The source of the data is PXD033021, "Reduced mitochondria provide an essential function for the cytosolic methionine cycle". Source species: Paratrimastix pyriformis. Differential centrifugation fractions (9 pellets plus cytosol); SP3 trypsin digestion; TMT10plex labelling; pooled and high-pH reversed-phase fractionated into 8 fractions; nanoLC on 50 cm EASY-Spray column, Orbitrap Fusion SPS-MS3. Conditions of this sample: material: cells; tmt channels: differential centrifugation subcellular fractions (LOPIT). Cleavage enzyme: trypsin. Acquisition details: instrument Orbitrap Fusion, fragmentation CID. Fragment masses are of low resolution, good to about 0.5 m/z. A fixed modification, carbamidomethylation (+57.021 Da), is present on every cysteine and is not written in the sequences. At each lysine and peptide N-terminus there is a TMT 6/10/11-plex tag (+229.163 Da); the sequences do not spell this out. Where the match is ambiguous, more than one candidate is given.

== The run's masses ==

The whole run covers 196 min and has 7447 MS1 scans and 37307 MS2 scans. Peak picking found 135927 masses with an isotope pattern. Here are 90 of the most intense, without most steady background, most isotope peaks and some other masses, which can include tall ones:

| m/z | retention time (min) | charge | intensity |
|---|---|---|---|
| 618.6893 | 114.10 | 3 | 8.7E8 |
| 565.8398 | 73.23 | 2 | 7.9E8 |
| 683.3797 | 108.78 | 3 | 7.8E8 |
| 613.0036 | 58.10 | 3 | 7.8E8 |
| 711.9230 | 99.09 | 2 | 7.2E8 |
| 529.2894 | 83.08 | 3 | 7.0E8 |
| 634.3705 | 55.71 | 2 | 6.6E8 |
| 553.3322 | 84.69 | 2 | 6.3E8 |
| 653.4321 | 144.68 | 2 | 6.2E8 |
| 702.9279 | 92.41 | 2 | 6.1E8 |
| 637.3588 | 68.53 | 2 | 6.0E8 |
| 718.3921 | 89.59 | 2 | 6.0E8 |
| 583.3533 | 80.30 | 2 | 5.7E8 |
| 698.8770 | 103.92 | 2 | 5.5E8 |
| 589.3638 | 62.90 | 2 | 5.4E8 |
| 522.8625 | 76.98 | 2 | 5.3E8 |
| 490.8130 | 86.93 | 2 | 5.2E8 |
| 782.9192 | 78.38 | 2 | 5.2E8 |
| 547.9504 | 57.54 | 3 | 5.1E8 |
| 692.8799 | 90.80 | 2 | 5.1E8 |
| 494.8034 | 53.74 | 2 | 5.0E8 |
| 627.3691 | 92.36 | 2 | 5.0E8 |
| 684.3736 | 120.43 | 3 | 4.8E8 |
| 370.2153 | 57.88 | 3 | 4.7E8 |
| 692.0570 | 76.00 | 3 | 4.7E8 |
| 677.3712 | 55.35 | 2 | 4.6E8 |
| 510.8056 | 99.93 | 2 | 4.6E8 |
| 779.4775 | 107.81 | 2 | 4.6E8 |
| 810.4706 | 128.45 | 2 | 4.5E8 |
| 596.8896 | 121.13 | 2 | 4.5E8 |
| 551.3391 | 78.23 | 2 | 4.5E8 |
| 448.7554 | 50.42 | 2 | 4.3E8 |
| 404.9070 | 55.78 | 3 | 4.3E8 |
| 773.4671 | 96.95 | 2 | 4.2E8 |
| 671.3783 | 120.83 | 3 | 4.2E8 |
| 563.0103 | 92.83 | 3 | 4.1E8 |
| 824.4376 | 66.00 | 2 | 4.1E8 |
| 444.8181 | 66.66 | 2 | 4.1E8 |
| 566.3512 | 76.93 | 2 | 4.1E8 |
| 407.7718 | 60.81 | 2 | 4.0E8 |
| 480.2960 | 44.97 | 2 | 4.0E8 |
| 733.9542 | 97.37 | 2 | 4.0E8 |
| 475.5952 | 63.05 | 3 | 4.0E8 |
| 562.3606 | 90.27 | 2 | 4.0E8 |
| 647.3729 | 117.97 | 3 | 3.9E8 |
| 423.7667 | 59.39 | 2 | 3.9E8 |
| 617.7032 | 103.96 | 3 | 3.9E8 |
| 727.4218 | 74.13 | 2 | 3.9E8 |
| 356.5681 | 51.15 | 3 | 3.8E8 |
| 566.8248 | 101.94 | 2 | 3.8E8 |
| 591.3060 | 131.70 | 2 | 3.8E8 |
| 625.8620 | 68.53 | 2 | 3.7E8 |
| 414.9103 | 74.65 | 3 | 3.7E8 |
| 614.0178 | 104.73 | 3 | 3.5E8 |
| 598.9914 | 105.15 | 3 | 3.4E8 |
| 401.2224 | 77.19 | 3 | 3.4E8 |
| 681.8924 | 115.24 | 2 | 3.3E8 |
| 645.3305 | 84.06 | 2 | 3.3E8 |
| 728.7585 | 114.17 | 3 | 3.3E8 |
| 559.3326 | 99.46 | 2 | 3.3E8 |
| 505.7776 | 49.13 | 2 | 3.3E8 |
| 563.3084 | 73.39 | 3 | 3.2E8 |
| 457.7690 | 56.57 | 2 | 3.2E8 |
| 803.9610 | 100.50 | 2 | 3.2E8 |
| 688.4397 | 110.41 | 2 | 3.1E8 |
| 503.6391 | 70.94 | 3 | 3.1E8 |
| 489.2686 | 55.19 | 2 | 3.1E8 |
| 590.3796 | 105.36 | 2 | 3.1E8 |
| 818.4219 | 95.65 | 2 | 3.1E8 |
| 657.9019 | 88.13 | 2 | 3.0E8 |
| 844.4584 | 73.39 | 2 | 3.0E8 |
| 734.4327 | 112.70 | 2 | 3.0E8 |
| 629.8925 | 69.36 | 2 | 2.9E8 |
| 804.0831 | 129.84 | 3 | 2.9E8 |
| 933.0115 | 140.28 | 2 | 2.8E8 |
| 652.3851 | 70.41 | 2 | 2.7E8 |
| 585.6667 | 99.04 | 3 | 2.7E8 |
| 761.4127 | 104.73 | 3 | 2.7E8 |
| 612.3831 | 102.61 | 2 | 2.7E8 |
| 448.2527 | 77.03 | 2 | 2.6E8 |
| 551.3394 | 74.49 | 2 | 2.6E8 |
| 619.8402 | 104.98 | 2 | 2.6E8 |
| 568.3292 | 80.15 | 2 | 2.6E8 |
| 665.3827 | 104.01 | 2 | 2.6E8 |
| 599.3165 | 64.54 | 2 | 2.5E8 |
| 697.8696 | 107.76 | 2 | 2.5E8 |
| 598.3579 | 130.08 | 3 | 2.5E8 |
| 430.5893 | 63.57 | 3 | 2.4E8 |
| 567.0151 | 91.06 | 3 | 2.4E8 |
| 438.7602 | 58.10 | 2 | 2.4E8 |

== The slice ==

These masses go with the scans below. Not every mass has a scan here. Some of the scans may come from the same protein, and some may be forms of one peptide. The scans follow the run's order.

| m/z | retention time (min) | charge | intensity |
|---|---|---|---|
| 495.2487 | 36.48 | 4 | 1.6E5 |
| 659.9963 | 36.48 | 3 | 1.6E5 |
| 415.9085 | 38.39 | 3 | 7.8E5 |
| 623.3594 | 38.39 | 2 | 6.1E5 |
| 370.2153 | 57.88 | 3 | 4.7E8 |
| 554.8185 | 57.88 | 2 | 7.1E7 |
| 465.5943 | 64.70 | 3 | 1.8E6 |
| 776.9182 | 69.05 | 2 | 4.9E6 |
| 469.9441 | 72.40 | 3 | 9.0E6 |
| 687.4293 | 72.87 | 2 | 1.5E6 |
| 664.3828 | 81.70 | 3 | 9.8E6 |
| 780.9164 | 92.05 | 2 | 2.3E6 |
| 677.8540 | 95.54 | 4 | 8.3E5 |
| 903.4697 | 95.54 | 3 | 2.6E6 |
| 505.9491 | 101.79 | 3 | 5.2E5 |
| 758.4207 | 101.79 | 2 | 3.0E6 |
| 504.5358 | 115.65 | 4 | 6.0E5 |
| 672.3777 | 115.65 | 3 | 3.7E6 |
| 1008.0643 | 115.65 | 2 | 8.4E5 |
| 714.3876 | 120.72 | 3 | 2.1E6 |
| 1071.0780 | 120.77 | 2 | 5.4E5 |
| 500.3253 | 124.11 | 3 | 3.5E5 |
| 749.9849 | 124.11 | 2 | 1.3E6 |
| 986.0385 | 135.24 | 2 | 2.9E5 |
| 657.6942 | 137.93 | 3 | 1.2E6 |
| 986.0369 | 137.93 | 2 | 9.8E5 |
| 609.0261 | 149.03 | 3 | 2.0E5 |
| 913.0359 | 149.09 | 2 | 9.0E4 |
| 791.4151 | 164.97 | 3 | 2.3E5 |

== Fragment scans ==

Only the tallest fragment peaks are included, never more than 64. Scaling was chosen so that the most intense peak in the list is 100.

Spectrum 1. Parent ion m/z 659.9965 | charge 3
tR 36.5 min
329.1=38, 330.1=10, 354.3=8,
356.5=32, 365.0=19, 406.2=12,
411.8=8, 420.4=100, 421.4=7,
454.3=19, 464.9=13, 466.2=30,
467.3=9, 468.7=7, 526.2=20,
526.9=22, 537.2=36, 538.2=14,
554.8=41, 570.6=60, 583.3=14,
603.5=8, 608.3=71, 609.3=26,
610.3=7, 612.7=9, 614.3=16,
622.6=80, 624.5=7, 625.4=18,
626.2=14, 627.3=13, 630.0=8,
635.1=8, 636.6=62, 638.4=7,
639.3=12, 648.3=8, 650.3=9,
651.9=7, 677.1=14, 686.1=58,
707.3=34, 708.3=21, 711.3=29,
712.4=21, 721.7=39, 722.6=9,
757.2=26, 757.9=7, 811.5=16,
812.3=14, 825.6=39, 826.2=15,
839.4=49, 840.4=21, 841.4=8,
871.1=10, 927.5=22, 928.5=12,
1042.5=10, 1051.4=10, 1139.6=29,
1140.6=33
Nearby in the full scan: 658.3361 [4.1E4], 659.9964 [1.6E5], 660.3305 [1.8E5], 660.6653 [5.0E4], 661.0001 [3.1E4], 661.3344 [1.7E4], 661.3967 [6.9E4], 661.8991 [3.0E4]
Ions assigned:
329.1,y3 +PGR
466.2,y4 +H
537.2,y5 +A
608.3,y6 +A
707.3,y7 +V
354.3,y7++
927.5,y9 +GY
1042.5,y10 +D
1139.6,y11 +P
570.6,y11++
454.3,b2 +SH
583.3,b3 +E
711.3,b4 +Q
356.5,b4++
839.4,b5 +Q
420.4,b5++
468.7,b6++ +P
1051.4,b7 +D
526.2,b7++
636.6,b9++ +GY
686.1,b10++ +V
721.7,b11++ +A
825.6,b13++ +AH
625.4,y12-H2O++
554.8,b8++ or y15+++
467.3,y4 isotope
538.2,y5 isotope
609.3,y6 isotope
708.3,y7 isotope
840.4,b5 isotope
928.5,y9 isotope
Assignment: SHEQQPDGYVAAHPGR
Match confidence: secure

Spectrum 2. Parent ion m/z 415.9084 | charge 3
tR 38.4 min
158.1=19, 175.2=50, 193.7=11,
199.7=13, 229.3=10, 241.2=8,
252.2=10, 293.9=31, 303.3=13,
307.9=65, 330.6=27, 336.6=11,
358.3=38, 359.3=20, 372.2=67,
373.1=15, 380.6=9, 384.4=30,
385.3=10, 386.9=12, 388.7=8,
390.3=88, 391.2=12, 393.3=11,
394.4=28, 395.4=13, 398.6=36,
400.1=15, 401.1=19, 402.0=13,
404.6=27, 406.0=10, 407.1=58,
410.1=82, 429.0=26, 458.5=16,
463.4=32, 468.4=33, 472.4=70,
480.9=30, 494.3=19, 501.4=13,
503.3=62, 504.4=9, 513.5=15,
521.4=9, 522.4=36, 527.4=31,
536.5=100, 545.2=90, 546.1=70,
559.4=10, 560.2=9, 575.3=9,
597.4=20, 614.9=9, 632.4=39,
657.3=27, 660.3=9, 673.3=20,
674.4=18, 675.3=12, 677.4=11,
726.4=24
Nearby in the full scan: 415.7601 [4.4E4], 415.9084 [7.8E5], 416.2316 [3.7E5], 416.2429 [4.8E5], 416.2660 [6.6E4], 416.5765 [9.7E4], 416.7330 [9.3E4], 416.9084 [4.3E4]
Ions assigned:
175.2,y1 +R
303.3,y2 +Q
390.3,y3 +S
503.3,y4 +L
252.2,y4++
632.4,y5 +E
193.7,b1++ +R
372.2,b4++ +VEE
429.0,b5++ +L
472.4,b6++ +S
536.5,b7++ +Q
158.1,y1-NH3
597.4,b3-NH3
358.3,a1
410.1,prec-H2O+++
391.2,y3 isotope
504.4,y4 isotope
Assignment: RVEELSQR
Match confidence: secure

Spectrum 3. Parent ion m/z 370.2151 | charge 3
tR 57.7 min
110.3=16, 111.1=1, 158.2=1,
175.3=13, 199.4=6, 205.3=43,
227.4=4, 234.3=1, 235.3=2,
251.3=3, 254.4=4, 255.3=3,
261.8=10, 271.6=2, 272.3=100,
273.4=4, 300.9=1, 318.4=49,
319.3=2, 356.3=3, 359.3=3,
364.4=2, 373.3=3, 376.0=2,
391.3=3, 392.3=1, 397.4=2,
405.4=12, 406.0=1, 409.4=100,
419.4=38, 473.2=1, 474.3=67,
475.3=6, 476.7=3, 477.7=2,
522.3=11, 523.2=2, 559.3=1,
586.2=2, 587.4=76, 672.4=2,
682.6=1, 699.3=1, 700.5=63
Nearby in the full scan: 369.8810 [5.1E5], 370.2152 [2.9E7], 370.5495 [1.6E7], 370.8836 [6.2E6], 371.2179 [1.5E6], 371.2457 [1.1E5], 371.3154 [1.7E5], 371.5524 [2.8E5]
Ions assigned:
175.3,y1 +R
272.3,y2 +P
409.4,y3 +H
205.3,y3++
522.3,y4 +L
261.8,y4++
318.4,y5++ +L
359.3,b1 +E
474.3,b2 +D
587.4,b3 +L
700.5,b4 +L
419.4,b5++ +H
391.3,y3-H2O
110.3,imm. H
392.3,y3-H2O isotope
475.3,b2 isotope
523.2,y4 isotope
Assignment: EDLLHPR
Match confidence: secure

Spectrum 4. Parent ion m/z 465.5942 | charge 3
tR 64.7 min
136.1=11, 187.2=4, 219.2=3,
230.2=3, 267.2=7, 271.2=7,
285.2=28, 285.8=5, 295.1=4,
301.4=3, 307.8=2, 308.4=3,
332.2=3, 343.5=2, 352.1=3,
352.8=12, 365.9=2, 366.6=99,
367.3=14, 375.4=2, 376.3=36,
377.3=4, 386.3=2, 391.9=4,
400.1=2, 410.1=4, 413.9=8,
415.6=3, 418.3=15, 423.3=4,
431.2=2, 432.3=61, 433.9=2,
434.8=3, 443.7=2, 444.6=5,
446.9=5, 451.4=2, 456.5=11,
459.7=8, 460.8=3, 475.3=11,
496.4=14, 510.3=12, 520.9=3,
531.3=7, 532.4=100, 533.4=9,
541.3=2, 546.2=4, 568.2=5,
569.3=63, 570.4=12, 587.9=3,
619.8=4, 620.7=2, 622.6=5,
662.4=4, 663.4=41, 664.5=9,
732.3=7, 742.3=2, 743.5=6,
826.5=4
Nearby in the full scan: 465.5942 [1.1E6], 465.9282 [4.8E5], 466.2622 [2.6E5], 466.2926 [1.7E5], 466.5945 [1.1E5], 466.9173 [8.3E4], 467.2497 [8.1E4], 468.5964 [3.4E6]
Ions assigned:
376.3,y1 +K
475.3,y2 +V
532.4,y3 +G
663.4,y4 +M
332.2,y4++
826.5,y5 +Y
413.9,y5++
569.3,b3 +AMH
285.2,b3++
732.3,b4 +Y
366.6,b4++
510.3,b7++ +MGV
541.3,a3
432.3,b2 or b5++
459.7,prec-H2O+++
136.1,imm. Y
377.3,y1 isotope
533.4,y3 isotope
570.4,b3 isotope
664.5,y4 isotope
Assignment: AMHYMGVK
Match confidence: secure

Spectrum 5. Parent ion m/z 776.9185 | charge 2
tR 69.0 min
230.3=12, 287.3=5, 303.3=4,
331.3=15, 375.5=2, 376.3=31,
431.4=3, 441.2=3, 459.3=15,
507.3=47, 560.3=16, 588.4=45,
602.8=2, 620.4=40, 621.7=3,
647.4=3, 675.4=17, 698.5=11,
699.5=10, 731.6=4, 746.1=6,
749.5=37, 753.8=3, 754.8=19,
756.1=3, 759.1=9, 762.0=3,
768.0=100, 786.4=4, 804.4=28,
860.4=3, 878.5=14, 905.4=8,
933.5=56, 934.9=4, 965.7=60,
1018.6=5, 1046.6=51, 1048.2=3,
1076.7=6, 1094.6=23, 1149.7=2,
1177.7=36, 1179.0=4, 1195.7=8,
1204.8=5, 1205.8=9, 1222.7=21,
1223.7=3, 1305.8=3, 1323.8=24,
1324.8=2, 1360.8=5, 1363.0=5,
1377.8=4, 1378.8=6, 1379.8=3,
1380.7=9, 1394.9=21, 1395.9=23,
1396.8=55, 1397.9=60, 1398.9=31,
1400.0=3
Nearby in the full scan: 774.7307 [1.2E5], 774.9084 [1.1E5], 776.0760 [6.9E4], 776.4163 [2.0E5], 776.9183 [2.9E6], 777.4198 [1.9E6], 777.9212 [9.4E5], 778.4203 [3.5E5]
Ions assigned:
376.3,y1 +K
507.3,y2 +M
620.4,y3 +I
749.5,y4 +E
878.5,y5 +E
965.7,y6 +S
1094.6,y7 +E
1222.7,y8 +Q
331.3,b1 +T
459.3,b2 +Q
588.4,b3 +E
675.4,b4 +S
804.4,b5 +E
933.5,b6 +E
1046.6,b7 +I
1177.7,b8 +M
731.6,y4-H2O
1076.7,y7-H2O
1204.8,y8-H2O
441.2,b2-H2O
786.4,b5-H2O
303.3,a1
431.4,a2
560.3,a3
647.4,a4
905.4,a6
1018.6,a7
1149.7,a8
768.0,prec-H2O++
1223.7,y8 isotope
Assignment: TQESEEIMK
Match confidence: secure

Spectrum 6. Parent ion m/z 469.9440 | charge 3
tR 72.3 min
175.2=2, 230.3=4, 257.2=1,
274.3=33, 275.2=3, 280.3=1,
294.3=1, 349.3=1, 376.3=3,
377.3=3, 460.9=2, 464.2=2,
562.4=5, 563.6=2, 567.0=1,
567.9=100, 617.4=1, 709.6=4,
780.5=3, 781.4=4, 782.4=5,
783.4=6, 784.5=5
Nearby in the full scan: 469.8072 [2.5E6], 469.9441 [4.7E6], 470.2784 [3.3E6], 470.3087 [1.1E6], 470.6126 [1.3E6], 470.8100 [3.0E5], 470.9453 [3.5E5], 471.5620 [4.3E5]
Ions assigned:
274.3,y2 +VR
567.9,b6++
Assignment: KPGMFDVR
Match confidence: uncertain

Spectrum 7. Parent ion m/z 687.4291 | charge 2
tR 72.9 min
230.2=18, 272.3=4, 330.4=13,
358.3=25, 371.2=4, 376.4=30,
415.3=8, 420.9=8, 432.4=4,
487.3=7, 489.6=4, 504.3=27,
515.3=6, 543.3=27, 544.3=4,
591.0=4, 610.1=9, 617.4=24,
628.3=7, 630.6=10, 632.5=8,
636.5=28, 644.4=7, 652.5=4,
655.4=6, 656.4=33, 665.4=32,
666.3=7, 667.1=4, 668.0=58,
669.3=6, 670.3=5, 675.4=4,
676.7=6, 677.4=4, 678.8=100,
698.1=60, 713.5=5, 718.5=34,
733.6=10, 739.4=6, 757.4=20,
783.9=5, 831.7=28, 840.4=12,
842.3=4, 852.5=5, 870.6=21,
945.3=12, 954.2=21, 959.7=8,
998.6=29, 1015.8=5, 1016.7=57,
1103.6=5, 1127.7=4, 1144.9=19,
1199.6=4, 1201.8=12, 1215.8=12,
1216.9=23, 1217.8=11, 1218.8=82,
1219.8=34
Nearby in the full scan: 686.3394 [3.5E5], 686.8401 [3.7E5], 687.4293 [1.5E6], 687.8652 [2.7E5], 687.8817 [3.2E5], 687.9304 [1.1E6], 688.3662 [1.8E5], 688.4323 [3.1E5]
Ions assigned:
376.4,y1 +K
504.3,y2 +Q
617.4,y3 +L
718.5,y4 +T
831.7,y5 +L
959.7,y6 +Q
1016.7,y7 +G
358.3,b1 +Q
415.3,b2 +G
543.3,b3 +Q
656.4,b4 +L
757.4,b5 +T
870.6,b6 +L
998.6,b7 +Q
487.3,y2-NH3
739.4,b5-H2O
852.5,b6-H2O
330.4,a1
515.3,a3
678.8,prec-H2O++
544.3,b3 isotope
Assignment: QGQLTLQK
Match confidence: secure

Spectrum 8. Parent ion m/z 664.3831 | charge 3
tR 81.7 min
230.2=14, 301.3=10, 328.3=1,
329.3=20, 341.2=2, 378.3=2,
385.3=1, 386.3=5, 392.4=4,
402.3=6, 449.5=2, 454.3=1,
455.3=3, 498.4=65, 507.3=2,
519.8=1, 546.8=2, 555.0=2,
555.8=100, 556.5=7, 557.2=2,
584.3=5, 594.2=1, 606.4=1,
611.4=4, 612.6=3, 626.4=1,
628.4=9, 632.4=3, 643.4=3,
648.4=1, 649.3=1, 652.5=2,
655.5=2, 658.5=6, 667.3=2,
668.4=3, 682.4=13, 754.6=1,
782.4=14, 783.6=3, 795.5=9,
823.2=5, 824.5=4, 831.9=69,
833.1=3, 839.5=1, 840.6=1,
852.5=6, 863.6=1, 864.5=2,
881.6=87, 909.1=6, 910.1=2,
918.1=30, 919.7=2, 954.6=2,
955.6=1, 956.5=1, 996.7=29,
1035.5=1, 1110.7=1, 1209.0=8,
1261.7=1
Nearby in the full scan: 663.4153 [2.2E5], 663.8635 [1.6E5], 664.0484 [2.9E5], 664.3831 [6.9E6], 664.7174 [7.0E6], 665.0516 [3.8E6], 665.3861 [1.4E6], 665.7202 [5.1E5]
Ions assigned:
402.3,y3 +NLR
628.4,y5 +PE
824.5,y7 +PV
881.6,y8 +G
996.7,y9 +D
556.5,y10++ +D
831.9,y13++ +PKP
329.3,b1 +V
392.4,b3++ +PK
498.4,b5++ +PD
584.3,b7++ +DG
682.4,b9++ +PV
795.5,b11++ +PE
852.5,b12++ +N
909.1,b13++ +L
611.4,y5-NH3
823.2,y13-H2O++
301.3,a1
658.5,prec-H2O+++
Assignment: VPKPDDGPVPENLR
Match confidence: secure

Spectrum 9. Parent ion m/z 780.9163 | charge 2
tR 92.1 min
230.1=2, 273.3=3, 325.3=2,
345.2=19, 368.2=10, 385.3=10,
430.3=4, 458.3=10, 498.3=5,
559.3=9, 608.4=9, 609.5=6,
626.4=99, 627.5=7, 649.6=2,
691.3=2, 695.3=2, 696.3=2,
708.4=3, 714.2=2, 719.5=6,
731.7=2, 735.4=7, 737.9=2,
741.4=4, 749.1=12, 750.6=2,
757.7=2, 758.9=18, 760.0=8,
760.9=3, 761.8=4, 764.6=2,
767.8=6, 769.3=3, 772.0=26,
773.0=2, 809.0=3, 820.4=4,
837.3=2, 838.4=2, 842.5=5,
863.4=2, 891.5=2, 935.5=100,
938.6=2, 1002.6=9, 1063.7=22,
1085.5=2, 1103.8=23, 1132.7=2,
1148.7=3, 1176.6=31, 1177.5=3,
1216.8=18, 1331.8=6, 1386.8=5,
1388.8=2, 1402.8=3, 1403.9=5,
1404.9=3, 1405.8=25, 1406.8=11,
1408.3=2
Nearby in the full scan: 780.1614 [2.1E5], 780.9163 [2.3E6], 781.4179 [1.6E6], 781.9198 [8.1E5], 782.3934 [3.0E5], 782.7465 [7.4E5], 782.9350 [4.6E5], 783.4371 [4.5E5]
Ions assigned:
385.3,y3 +PLR
498.3,y4 +I
626.4,y5 +Q
741.4,y6 +D
842.5,y7 +T
1002.6,y8 +C
1103.8,y9 +T
1216.8,y10 +I
345.2,b1 +D
458.3,b2 +I
559.3,b3 +T
719.5,b4 +C
820.4,b5 +T
935.5,b6 +D
1063.7,b7 +Q
1176.6,b8 +I
1386.8,b10 +PL
368.2,y3-NH3
608.4,y5-H2O
1085.5,y9-H2O
430.3,a2
1148.7,a8
772.0,prec-H2O++
627.5,y5 isotope
1177.5,b8 isotope
Assignment: DITCTDQIPLR
Match confidence: secure

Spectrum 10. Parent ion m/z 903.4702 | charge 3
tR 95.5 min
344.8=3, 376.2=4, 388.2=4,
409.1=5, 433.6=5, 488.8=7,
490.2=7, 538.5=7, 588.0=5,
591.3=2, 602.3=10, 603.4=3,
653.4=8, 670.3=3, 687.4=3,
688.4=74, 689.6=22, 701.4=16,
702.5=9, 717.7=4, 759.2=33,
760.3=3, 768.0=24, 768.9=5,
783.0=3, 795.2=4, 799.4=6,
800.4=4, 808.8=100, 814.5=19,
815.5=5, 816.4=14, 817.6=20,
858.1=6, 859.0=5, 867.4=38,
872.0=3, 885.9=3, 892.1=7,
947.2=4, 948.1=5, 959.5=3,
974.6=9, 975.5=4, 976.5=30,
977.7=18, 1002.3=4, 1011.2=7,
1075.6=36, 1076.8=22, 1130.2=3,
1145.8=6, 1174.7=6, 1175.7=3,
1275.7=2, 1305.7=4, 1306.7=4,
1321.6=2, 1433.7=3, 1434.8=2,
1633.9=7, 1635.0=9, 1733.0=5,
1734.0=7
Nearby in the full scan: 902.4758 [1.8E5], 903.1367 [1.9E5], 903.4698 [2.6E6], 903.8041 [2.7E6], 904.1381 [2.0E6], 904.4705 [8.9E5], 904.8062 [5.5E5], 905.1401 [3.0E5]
Ions assigned:
376.2,y1 +K
490.2,y3 +GG
591.3,y4 +T
688.4,y5 +P
344.8,y5++
816.4,y6 +Q
976.5,y7 +C
488.8,y7++
1075.6,y8 +V
538.5,y8++
1174.7,y9 +V
588.0,y9++
1275.7,y10 +T
948.1,y15++
602.3,b4
701.4,b5 +V
814.5,b6 +L
974.6,b7 +C
1305.7,b10 +GNC
653.4,b10++
1433.7,b11 +Q
768.0,b12++ +T
1633.9,b13 +V
817.6,b13++
1733.0,b14 +V
867.4,b14++
947.2,b15++ +C
670.3,y5-H2O
799.4,y6-NH3
959.5,y7-NH3
759.2,b12-H2O++
808.8,b13-H2O++
858.1,b14-H2O++
603.4,b4 isotope
689.6,y5 isotope
815.5,b6 isotope
975.5,b7 isotope
1175.7,y9 isotope
1306.7,b10 isotope
1434.8,b11 isotope
1635.0,b13 isotope
Assignment: ATTVVLCGNCQTVVCQPTGGK
Match confidence: secure

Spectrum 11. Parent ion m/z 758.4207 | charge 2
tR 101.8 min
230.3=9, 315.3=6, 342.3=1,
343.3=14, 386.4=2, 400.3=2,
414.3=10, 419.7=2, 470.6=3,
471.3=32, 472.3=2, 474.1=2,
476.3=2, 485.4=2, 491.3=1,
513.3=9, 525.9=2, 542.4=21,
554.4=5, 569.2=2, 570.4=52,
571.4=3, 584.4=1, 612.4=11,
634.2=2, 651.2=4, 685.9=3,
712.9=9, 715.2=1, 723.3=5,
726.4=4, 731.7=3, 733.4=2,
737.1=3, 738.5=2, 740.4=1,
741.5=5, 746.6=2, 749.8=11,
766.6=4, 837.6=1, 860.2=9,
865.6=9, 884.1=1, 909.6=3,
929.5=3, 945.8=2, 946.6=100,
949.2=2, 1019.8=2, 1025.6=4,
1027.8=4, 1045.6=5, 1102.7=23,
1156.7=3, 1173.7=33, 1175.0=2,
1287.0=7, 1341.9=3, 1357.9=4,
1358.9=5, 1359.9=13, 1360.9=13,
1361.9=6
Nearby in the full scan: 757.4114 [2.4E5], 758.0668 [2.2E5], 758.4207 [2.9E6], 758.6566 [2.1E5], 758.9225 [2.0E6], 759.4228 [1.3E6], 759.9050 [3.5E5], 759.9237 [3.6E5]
Ions assigned:
491.3,y4
651.2,y5 +C
946.6,y8 +PVV
1045.6,y9 +V
1102.7,y10 +G
1173.7,y11 +A
343.3,b1 +L
414.3,b2 +A
471.3,b3 +G
570.4,b4 +V
766.6,b6 +PV
865.6,b7 +V
1025.6,b8 +C
1156.7,b9 +M
1341.9,b11 +QG
929.5,y8-NH3
315.3,a1
386.4,a2
542.4,a4
738.5,a6
472.3,b3 isotope
571.4,b4 isotope
Assignment: LAGVPVVCMQGR
Match confidence: secure

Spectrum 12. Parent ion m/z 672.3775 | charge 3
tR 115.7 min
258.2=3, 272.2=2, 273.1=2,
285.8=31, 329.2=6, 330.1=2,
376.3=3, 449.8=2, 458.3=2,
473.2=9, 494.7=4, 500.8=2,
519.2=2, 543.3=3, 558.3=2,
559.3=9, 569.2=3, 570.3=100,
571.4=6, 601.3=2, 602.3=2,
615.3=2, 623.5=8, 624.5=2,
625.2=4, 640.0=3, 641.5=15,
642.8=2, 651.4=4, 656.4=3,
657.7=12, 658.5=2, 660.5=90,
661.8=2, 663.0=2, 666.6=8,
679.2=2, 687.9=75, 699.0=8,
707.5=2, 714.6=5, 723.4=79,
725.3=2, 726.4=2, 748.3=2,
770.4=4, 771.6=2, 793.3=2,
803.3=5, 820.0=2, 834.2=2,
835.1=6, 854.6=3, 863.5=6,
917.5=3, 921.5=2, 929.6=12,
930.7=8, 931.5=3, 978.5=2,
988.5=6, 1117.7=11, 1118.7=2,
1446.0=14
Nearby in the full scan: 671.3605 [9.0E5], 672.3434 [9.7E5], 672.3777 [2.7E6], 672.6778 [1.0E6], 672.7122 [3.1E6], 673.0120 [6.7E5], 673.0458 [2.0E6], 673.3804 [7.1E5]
Ions assigned:
376.3,y1 +K
473.2,y2 +P
570.3,y3 +P
285.8,y3++
641.5,y4 +A
770.4,y5 +E
543.3,b3 +ALE
656.4,b4 +L
803.3,b5 +F
917.5,b6 +N
988.5,b7 +A
494.7,b7++
1117.7,b8 +E
559.3,b8++
687.9,b10++ +QE
723.4,b11++ +A
666.6,prec-H2O+++
571.4,y3 isotope
1118.7,b8 isotope
Assignment: ALELFNAEQEAPPK
Match confidence: secure

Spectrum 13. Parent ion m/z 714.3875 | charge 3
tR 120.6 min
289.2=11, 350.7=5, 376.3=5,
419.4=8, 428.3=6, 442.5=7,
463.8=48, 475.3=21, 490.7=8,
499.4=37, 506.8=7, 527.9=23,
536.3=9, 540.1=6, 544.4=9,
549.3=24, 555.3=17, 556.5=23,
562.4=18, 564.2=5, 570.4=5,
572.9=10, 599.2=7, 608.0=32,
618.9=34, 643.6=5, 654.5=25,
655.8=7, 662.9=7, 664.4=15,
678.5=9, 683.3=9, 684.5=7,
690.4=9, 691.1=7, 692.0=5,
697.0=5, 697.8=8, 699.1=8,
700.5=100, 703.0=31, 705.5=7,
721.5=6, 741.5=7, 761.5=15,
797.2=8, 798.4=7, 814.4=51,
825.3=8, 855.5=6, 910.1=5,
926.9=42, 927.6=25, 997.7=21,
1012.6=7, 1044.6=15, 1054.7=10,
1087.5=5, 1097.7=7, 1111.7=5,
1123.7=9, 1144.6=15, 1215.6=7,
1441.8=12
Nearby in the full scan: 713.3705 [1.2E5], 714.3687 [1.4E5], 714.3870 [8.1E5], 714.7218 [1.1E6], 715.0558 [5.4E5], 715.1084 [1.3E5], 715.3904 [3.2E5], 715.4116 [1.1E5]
Ions assigned:
289.2,y2 +NR
475.3,y3 +W
700.5,y5 +PQ
350.7,y5++
814.4,y6 +N
1087.5,y8 +CL
544.4,y8++
1144.6,y9 +G
572.9,y9++
1215.6,y10 +A
442.5,b2 +VL
555.3,b3 +I
654.5,b4 +V
741.5,b5 +S
855.5,b6 +N
463.8,b7++ +A
997.7,b8 +A
499.4,b8++
1054.7,b9 +G
527.9,b9++
608.0,b10++ +C
664.4,b11++ +L
1441.8,b12 +N
721.5,b12++
926.9,b15++ +PQW
683.3,y5-NH3
Assignment: VLIVSNAAGCLNPQWNR
Match confidence: secure

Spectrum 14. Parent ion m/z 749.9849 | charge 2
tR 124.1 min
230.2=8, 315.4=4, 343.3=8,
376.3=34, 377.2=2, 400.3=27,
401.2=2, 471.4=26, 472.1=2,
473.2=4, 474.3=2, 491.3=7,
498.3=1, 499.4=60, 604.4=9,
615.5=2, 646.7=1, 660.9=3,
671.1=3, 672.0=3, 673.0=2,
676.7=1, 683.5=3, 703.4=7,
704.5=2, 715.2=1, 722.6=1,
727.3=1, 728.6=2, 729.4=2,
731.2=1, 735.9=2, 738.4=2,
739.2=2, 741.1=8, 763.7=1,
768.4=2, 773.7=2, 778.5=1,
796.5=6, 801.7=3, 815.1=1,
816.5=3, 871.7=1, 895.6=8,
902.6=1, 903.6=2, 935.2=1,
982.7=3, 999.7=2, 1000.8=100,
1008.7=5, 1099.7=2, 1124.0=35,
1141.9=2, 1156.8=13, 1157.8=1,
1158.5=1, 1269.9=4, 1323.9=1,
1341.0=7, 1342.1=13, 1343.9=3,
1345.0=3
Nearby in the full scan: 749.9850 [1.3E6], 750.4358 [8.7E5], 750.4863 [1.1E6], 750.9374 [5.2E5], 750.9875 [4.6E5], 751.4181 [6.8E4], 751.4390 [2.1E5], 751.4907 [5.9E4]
Ions assigned:
376.3,y1 +K
491.3,y2 +D
604.4,y3 +I
703.4,y4 +V
816.5,y5 +L
903.6,y6 +S
1000.8,y7 +P
1099.7,y8 +V
1156.8,y9 +G
343.3,b1 +L
400.3,b2 +G
499.4,b3 +V
683.5,b5 +PS
796.5,b6 +L
895.6,b7 +V
1008.7,b8 +I
982.7,y7-H2O
315.4,a1
471.4,a3
741.1,prec-H2O++
377.2,y1 isotope
401.2,b2 isotope
704.5,y4 isotope
1157.8,y9 isotope
Assignment: LGVPSLVIDK
Match confidence: secure

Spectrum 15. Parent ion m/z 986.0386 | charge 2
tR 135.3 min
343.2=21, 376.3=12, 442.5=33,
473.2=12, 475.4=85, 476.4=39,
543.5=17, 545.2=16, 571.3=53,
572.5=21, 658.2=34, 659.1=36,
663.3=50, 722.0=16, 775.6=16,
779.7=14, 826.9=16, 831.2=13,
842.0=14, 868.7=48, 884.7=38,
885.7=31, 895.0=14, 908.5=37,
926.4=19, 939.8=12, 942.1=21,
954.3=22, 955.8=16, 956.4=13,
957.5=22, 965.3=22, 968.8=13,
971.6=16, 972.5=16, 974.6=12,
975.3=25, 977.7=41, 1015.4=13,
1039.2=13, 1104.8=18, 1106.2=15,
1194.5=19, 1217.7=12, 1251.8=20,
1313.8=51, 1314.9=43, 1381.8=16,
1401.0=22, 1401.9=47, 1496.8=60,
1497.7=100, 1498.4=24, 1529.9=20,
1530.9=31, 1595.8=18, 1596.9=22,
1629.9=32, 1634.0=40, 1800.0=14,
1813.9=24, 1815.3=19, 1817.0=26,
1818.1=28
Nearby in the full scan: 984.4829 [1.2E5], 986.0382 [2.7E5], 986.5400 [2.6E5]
Ions assigned:
376.3,y1 +K
475.4,y2 +V
868.7,y5 +FMD
1015.4,y6 +F
1313.8,y9 +PNS
1401.0,y10 +S
1529.9,y11 +Q[+0.9840]
343.2,b1 +L
442.5,b2 +V
571.3,b3 +Q[+0.9840]
956.4,b7
1381.8,b10 +FFM
1496.8,b11 +D
1595.8,b12 +V
543.5,a3
1314.9,y9 isotope
1596.9,b12 isotope
Assignment: LVQ[+0.9840]SPNSFFMDVK
Match confidence: secure

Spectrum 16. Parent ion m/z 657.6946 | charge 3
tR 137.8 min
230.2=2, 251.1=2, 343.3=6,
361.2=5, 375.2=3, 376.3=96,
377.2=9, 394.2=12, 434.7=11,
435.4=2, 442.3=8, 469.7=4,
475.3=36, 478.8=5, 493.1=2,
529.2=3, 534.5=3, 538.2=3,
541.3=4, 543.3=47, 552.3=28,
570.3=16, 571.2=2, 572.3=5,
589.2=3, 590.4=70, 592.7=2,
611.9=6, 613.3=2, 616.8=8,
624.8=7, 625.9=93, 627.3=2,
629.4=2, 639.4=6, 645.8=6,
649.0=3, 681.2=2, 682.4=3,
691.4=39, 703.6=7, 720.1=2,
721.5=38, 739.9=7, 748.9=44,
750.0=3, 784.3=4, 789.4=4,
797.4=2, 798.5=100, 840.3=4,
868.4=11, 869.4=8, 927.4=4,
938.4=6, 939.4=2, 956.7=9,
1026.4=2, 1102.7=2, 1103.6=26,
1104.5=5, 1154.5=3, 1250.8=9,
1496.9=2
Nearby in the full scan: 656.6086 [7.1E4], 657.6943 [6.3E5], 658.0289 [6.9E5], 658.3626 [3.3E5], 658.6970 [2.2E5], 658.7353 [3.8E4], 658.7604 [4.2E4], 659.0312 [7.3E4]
The same neutral mass as scan 15, at another charge, but 3 min later. A modification may sit on another residue here, which would move the fragments between the two sites. Recurring here: that scan's b1, b2, b7, b11, y1, y2 and y5.
Ions assigned:
376.3,y1 +K
475.3,y2 +V
590.4,y3 +D
721.5,y4 +M
868.4,y5 +F
434.7,y5++
1102.7,y7 +SF
343.3,b1 +L
442.3,b2 +V
570.3,b3 +Q
956.7,b7
478.8,b7++
1103.6,b8 +F
1250.8,b9 +F
625.9,b9++
691.4,b10++ +M
1496.9,b11 +D
748.9,b11++
798.5,b12++ +V
572.3,y3-H2O
639.4,b4-H2O
682.4,b10-H2O++
739.9,b11-H2O++
789.4,b12-H2O++
629.4,a4
377.2,y1 isotope
571.2,b3 isotope
1104.5,b8 isotope
Assignment: LVQSPN[+0.9840]SFFMDVK
Match confidence: probable

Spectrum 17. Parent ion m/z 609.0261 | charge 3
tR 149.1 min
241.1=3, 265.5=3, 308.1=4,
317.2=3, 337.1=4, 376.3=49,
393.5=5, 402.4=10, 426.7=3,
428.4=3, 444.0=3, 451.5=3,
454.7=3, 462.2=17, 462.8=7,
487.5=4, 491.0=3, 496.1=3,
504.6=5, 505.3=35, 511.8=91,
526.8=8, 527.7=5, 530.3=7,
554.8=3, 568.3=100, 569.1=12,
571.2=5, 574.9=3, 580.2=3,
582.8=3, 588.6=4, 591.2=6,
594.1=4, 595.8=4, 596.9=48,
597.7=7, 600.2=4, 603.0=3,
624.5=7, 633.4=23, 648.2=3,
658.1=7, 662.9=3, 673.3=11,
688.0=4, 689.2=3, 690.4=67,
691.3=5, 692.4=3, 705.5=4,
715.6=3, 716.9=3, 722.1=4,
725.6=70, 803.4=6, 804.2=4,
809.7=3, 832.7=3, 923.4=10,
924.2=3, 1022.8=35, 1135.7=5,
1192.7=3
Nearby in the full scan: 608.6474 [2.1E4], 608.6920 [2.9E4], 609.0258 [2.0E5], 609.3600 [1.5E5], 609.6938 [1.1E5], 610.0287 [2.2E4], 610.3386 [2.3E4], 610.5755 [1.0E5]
Ions assigned:
376.3,y1 +K
505.3,y2 +E
633.4,y3 +Q
690.4,y4 +G
803.4,y5 +L
402.4,y5++
705.5,b4
923.4,b6 +FA
462.2,b6++
1022.8,b7 +V
511.8,b7++
1135.7,b8 +L
568.3,b8++
1192.7,b9 +G
596.9,b9++
725.6,b11++ +QE
673.3,y4-NH3
530.3,a3
804.2,y5 isotope
Assignment: LTNFFAVLGQEK
Match confidence: secure

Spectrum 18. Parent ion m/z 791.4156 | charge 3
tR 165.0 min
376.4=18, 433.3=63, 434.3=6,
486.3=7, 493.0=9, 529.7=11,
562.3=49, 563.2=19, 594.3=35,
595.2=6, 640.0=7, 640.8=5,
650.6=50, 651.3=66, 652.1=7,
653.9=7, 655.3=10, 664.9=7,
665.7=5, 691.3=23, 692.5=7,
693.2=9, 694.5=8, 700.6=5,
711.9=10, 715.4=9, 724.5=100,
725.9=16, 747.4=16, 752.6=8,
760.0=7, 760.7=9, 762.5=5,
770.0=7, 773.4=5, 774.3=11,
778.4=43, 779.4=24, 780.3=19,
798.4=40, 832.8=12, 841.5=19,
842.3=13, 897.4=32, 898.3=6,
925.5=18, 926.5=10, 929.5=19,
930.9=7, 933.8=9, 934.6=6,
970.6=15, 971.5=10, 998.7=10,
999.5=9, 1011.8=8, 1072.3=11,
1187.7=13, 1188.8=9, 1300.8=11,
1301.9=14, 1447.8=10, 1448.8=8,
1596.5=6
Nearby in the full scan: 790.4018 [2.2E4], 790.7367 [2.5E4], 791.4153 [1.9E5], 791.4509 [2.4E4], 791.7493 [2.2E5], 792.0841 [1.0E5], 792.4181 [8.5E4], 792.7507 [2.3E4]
Ions assigned:
376.4,y1 +K
433.3,y2 +G
562.3,y3 +E
691.3,y4 +E
778.4,y5 +S
925.5,y6 +F
929.5,b7
529.7,b8++ +E
594.3,b9++ +E
651.3,b10++ +L
1447.8,b11 +F
724.5,b11++
798.4,b12++ +F
841.5,b13++ +S
970.6,b15++ +EE
715.4,b11-H2O++
897.4,b14-H2O++ or b14-NH3++
434.3,y2 isotope
563.2,y3 isotope
692.5,y4 isotope
779.4,y5 isotope
926.5,y6 isotope
1448.8,b11 isotope
Assignment: AALEDTVEELFFSEEGK
Match confidence: secure

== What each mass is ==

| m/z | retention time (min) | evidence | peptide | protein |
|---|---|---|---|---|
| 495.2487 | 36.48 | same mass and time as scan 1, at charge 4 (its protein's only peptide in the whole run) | SHEQQPDGYVAAHPGR | Serine/threonine-protein phosphatase (A0ABQ8US54) (rests on one peptide) |
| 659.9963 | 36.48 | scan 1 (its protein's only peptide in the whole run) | SHEQQPDGYVAAHPGR | Serine/threonine-protein phosphatase (A0ABQ8US54) (rests on one peptide) |
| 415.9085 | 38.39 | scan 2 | RVEELSQR | Gamma-tubulin complex component 2 (A0ABQ8UE88) |
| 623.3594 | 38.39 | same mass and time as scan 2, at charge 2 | RVEELSQR | Gamma-tubulin complex component 2 (A0ABQ8UE88) |
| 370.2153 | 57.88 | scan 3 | EDLLHPR | 40S ribosomal protein S27 (A0ABQ8UUK6) |
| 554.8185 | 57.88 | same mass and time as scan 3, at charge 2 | EDLLHPR | 40S ribosomal protein S27 (A0ABQ8UUK6) |
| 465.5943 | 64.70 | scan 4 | AMHYMGVK | purine-nucleoside phosphorylase (A0ABQ8UQF9) |
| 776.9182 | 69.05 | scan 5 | TQESEEIMK | Importin alpha re-exporter (A0ABQ8UGG4) |
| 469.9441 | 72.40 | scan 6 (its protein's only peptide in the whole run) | KPGMFDVR (uncertain) | Acyl-CoA-binding protein (A0ABQ8U9A5), if the peptide is right (rests on one peptide) |
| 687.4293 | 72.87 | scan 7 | QGQLTLQK | Gamma-tubulin complex component 2 (A0ABQ8UE88) |
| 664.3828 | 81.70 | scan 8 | VPKPDDGPVPENLR | purine-nucleoside phosphorylase (A0ABQ8UQF9) |
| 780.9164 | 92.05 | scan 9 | DITCTDQIPLR | Gamma-tubulin complex component 2 (A0ABQ8UE88) |
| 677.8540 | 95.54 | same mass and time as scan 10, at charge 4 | ATTVVLCGNCQTVVCQPTGGK | 40S ribosomal protein S27 (A0ABQ8UUK6) |
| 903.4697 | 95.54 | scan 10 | ATTVVLCGNCQTVVCQPTGGK | 40S ribosomal protein S27 (A0ABQ8UUK6) |
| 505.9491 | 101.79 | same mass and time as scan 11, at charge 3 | LAGVPVVCMQGR | purine-nucleoside phosphorylase (A0ABQ8UQF9) |
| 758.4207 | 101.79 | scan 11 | LAGVPVVCMQGR | purine-nucleoside phosphorylase (A0ABQ8UQF9) |
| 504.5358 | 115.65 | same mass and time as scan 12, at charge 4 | ALELFNAEQEAPPK | Importin alpha re-exporter (A0ABQ8UGG4) |
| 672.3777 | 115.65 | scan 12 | ALELFNAEQEAPPK | Importin alpha re-exporter (A0ABQ8UGG4) |
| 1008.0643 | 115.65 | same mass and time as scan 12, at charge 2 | ALELFNAEQEAPPK | Importin alpha re-exporter (A0ABQ8UGG4) |
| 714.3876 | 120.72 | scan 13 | VLIVSNAAGCLNPQWNR | purine-nucleoside phosphorylase (A0ABQ8UQF9) |
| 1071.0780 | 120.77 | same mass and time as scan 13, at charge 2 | VLIVSNAAGCLNPQWNR | purine-nucleoside phosphorylase (A0ABQ8UQF9) |
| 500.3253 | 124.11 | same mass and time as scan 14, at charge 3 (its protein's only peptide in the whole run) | LGVPSLVIDK | DUF590 family protein (A0ABQ8UHW4) (rests on one peptide) |
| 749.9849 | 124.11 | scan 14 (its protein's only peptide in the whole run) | LGVPSLVIDK | DUF590 family protein (A0ABQ8UHW4) (rests on one peptide) |
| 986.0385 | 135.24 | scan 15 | LVQ[+0.9840]SPNSFFMDVK | 40S ribosomal protein S27 (A0ABQ8UUK6) |
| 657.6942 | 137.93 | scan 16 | LVQSPN[+0.9840]SFFMDVK | 40S ribosomal protein S27 (A0ABQ8UUK6) |
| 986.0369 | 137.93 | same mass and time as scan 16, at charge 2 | LVQSPN[+0.9840]SFFMDVK | 40S ribosomal protein S27 (A0ABQ8UUK6) |
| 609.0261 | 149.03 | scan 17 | LTNFFAVLGQEK | Importin alpha re-exporter (A0ABQ8UGG4) |
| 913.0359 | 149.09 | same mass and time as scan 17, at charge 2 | LTNFFAVLGQEK | Importin alpha re-exporter (A0ABQ8UGG4) |
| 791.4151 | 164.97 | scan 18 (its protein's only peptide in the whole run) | AALEDTVEELFFSEEGK | Heterotrimeric G-protein (A0ABQ8UWC7) (rests on one peptide) |

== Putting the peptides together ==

- Scans 2, 7 and 9: 3 peptides of Gamma-tubulin complex component 2 (PAPYR_7875, A0ABQ8UE88). These scans cover residues 129-136, 280-290 and 404-411 of its 777 residues.
- Scans 3, 10, 15 and 16: 3 peptides of 40S ribosomal protein S27 (PAPYR_833, A0ABQ8UUK6). These scans cover residues 9-15, 28-40 and 54-74 of its 87 residues.
- Scans 4, 8, 11 and 13: 4 peptides of purine-nucleoside phosphorylase (PAPYR_1959, A0ABQ8UQF9). These scans cover residues 7-20, 87-98 and 116-140 of its 344 residues.
- Scans 5, 12 and 17: 3 peptides of Importin alpha re-exporter (PAPYR_7911, A0ABQ8UGG4). These scans cover residues 559-579 and 893-906 of its 1063 residues.